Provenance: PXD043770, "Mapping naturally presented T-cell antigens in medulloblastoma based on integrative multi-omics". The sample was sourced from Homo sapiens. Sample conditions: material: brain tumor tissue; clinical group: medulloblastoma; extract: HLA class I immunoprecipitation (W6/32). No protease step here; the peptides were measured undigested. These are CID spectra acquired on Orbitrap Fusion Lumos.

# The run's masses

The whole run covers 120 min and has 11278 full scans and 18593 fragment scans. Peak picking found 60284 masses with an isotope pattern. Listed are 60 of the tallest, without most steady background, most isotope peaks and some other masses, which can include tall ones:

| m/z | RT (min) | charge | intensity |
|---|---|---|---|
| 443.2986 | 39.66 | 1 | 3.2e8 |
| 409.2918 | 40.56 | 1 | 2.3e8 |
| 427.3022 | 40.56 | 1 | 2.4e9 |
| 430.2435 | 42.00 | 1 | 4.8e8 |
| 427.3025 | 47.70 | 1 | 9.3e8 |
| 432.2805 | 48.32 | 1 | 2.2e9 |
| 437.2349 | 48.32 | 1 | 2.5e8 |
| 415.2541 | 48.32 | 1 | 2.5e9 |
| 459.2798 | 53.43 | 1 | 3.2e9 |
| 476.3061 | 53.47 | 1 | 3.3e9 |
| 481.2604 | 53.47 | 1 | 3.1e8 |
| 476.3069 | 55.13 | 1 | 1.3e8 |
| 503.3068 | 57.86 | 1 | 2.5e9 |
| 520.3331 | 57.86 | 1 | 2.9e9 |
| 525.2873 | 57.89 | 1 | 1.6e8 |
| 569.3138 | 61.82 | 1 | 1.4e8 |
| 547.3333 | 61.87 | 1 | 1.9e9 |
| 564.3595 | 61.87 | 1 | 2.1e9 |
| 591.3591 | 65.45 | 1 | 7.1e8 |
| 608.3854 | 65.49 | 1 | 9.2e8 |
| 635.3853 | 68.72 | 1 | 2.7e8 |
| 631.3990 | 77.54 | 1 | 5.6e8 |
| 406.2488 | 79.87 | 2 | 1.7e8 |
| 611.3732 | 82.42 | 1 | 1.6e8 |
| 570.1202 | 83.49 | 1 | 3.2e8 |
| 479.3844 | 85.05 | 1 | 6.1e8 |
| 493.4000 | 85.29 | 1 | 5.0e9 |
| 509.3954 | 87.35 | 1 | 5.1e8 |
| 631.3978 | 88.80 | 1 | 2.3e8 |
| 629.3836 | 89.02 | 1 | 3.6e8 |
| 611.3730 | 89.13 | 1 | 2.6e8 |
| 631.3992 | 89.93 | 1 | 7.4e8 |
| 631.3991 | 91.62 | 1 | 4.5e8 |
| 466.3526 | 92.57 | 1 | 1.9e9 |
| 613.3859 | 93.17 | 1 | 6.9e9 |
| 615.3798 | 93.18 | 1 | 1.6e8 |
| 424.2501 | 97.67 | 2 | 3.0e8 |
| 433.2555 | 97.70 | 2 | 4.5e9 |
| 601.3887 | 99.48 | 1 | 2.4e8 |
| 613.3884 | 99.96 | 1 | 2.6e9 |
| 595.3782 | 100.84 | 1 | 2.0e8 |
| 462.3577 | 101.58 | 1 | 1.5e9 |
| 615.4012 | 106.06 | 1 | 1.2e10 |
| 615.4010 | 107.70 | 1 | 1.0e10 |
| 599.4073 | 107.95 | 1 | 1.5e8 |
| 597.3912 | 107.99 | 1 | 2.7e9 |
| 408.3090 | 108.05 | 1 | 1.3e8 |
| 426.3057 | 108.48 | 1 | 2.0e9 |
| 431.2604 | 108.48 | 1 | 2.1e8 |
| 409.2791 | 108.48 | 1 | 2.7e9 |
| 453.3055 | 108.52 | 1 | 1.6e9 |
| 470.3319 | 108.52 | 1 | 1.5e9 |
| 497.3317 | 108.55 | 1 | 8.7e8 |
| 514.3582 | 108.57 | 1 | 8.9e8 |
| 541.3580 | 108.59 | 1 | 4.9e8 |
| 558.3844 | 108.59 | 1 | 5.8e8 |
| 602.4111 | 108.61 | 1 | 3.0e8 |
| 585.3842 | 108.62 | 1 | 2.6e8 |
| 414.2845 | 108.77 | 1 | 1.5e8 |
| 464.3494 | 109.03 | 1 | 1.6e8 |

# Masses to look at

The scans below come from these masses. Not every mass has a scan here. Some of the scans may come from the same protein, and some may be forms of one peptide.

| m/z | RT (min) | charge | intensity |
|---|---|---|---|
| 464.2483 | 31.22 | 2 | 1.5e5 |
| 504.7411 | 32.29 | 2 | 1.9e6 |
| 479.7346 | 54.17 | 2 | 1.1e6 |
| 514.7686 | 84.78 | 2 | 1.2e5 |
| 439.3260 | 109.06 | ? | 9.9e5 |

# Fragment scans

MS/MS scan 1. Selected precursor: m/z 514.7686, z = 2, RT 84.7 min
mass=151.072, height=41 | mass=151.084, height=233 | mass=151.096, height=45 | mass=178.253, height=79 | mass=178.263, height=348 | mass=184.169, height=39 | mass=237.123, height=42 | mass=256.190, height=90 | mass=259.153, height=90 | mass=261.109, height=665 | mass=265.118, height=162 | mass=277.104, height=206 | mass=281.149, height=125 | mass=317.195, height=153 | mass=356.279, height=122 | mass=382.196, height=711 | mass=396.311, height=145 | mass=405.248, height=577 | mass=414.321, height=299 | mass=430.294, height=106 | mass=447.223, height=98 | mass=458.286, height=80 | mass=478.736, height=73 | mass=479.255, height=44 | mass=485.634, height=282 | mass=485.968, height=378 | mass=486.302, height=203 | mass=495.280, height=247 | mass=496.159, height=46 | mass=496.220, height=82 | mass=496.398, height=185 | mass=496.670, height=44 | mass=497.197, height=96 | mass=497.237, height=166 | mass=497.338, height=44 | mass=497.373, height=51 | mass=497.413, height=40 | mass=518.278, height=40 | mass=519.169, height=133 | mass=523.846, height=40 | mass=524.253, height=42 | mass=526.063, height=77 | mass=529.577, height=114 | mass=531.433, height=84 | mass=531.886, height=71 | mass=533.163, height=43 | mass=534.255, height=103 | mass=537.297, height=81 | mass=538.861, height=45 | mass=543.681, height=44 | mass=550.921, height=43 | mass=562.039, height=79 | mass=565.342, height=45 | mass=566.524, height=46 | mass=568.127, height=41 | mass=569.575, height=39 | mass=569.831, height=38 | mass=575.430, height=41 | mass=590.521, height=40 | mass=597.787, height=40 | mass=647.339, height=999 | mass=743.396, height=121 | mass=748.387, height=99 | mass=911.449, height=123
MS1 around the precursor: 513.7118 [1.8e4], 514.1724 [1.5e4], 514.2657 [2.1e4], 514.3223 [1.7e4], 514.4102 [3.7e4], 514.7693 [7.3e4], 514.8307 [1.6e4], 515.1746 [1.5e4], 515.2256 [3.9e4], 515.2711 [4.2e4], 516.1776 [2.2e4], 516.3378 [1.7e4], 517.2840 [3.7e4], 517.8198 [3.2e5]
Likeliest peptide: DAVTFITYV
Match confidence: near certain, 99%
Explained peaks: 281.149 is y2; 382.196 is y3; 495.280 is y4; 534.255 is b5; 647.339 is b6; 743.396 is y6; 748.387 is b7; 911.449 is b8

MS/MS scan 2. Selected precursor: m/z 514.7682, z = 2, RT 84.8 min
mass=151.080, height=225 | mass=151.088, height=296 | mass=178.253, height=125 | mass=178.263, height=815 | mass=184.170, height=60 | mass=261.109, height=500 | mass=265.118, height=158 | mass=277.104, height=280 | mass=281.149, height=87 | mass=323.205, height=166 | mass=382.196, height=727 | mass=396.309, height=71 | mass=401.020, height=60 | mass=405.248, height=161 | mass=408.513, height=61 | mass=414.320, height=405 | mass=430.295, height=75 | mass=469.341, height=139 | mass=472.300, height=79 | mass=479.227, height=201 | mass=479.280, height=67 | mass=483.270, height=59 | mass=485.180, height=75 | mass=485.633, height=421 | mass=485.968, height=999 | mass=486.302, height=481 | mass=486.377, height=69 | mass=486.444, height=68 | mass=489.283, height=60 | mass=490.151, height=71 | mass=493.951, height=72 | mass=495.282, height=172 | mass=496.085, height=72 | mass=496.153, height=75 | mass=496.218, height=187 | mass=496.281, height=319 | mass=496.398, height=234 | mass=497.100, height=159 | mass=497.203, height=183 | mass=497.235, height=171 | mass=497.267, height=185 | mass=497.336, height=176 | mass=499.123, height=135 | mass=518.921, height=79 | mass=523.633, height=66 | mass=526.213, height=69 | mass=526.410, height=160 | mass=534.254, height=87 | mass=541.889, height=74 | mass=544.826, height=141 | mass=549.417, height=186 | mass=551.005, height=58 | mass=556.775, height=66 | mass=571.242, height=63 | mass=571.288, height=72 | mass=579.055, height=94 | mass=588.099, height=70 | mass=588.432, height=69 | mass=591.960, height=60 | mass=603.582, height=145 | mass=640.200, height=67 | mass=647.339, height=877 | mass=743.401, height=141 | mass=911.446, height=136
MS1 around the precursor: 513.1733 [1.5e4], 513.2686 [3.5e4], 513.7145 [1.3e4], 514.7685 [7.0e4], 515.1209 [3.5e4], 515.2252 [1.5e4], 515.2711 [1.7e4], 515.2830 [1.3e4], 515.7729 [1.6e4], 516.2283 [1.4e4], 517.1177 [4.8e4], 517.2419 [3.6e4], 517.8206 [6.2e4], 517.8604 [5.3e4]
The same precursor as scan 1 and at about the same time. Recurring here: that scan's b5, b6, b8, y2, y3, y4 and y6.
Likeliest peptide: DAVTFITYV
Match confidence: near certain, 98%
Explained peaks: 281.149 is y2; 382.196 is y3; 495.282 is y4; 534.254 is b5; 647.339 is b6; 743.401 is y6; 911.446 is b8

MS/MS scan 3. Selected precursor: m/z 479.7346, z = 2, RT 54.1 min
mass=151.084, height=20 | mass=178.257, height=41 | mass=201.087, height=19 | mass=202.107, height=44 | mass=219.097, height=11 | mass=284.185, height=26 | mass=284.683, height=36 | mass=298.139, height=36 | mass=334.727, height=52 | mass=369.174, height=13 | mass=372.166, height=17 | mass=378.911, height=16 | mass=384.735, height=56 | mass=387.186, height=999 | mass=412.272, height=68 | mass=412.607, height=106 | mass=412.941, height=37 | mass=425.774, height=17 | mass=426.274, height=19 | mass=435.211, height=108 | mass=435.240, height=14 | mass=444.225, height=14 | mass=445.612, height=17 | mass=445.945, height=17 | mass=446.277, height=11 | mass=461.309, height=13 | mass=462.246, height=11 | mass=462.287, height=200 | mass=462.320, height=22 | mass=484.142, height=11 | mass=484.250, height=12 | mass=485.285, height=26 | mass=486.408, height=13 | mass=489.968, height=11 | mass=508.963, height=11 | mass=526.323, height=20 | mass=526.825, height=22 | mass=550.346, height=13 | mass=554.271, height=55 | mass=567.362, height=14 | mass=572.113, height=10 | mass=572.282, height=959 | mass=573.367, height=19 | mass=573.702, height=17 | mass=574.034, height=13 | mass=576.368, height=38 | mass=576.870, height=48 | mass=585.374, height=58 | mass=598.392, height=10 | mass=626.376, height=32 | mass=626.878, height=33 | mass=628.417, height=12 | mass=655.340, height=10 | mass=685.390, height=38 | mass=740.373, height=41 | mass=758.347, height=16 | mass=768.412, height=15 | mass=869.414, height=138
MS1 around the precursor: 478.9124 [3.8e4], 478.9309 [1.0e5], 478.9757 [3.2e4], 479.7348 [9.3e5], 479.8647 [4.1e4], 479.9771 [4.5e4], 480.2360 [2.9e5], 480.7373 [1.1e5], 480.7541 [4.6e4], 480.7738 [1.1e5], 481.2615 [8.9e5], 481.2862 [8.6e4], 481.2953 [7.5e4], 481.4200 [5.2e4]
Likeliest peptide: SLWGQPAEA
Match confidence: near certain, 99%
Explained peaks: 201.087 is y2-H2O; 219.097 is y2; 298.139 is PAE internal; 369.174 is y4-H2O; 372.166 is WGQ internal; 387.186 is y4; 444.225 is b4; 554.271 is b5-H2O; 572.282 is b5; 740.373 is b7; 758.347 is y7; 869.414 is b8

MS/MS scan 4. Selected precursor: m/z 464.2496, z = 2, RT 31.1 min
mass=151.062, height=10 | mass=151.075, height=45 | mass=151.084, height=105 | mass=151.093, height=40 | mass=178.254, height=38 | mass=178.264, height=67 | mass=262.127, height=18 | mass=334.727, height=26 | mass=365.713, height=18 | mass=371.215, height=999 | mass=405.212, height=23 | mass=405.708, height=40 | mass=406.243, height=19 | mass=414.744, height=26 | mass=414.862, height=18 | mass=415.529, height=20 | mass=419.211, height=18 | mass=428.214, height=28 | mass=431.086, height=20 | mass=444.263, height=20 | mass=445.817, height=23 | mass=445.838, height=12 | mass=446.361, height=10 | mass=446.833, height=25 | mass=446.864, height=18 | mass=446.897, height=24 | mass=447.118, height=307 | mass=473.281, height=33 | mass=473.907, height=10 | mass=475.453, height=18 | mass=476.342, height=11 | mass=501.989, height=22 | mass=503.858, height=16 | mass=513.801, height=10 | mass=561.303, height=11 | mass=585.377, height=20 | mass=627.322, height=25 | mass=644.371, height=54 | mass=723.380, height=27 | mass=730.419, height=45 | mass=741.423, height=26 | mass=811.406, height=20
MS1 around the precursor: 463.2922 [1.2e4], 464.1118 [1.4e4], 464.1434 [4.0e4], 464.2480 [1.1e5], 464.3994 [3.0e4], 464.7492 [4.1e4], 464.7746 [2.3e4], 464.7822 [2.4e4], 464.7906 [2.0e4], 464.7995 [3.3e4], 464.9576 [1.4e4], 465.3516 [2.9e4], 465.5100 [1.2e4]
Likeliest peptide: DAPPSRVSV
Match confidence: very likely, 95%
Explained peaks: 371.215 is y7^2; 405.708 is b8^2; 644.371 is y6; 723.380 is b7; 741.423 is y7

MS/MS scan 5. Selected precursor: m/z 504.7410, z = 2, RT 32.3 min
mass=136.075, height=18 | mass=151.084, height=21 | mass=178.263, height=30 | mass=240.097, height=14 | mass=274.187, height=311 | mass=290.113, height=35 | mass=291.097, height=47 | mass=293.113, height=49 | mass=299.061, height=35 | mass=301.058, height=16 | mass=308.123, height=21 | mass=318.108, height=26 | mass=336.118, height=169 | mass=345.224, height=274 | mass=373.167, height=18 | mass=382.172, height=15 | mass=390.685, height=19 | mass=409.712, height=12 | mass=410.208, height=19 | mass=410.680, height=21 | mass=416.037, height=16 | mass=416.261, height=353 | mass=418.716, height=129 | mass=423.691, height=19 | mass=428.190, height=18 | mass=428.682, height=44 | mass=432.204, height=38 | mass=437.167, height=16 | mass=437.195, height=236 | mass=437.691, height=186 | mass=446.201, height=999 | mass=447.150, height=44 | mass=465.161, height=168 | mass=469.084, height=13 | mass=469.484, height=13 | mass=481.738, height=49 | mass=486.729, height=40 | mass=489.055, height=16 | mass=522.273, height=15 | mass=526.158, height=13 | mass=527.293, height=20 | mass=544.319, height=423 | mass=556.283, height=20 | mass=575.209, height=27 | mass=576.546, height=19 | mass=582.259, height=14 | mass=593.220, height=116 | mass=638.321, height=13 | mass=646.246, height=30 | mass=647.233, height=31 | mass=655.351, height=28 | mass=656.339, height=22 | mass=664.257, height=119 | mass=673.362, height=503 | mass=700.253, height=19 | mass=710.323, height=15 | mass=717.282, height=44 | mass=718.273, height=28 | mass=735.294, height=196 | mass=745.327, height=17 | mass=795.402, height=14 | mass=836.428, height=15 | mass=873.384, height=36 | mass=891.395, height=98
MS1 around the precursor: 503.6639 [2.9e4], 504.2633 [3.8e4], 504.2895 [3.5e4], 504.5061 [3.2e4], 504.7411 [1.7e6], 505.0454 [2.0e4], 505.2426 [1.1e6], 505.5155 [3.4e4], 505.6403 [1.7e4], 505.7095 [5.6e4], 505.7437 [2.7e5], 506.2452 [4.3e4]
Likeliest peptide: DGYEQAARV
Match confidence: near certain, 99%
Explained peaks: 136.075 is immonium Y; 274.187 is y2; 293.113 is YE internal; 308.123 is a3; 318.108 is b3-H2O; 336.118 is b3; 345.224 is y3; 409.712 is y7-H2O^2; 416.261 is y4; 418.716 is y7^2; 437.167 is a4; 437.195 is b8-H2O^2; 437.691 is b8-NH3^2; 446.201 is b8^2; 447.150 is b4-H2O; 465.161 is b4; 527.293 is y5-NH3; 544.319 is y5; 575.209 is b5-H2O; 593.220 is b5; 646.246 is b6-H2O; 647.233 is b6-NH3; 655.351 is y6-H2O; 656.339 is y6-NH3; 664.257 is b6; 673.362 is y6; 717.282 is b7-H2O; 718.273 is b7-NH3; 735.294 is b7; 836.428 is y7; 873.384 is b8-H2O; 891.395 is b8

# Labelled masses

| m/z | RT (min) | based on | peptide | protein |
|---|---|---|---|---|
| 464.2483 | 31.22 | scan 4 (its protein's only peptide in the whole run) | DAPPSRVSV | SCRIB (rests on one peptide) |
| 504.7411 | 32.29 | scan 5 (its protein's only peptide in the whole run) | DGYEQAARV | CCT5 (rests on one peptide) |
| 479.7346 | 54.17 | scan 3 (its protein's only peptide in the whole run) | SLWGQPAEA | COL4A5 (rests on one peptide) |
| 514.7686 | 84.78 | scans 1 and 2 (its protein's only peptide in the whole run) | DAVTFITYV | DYNC1H1 (rests on one peptide) |
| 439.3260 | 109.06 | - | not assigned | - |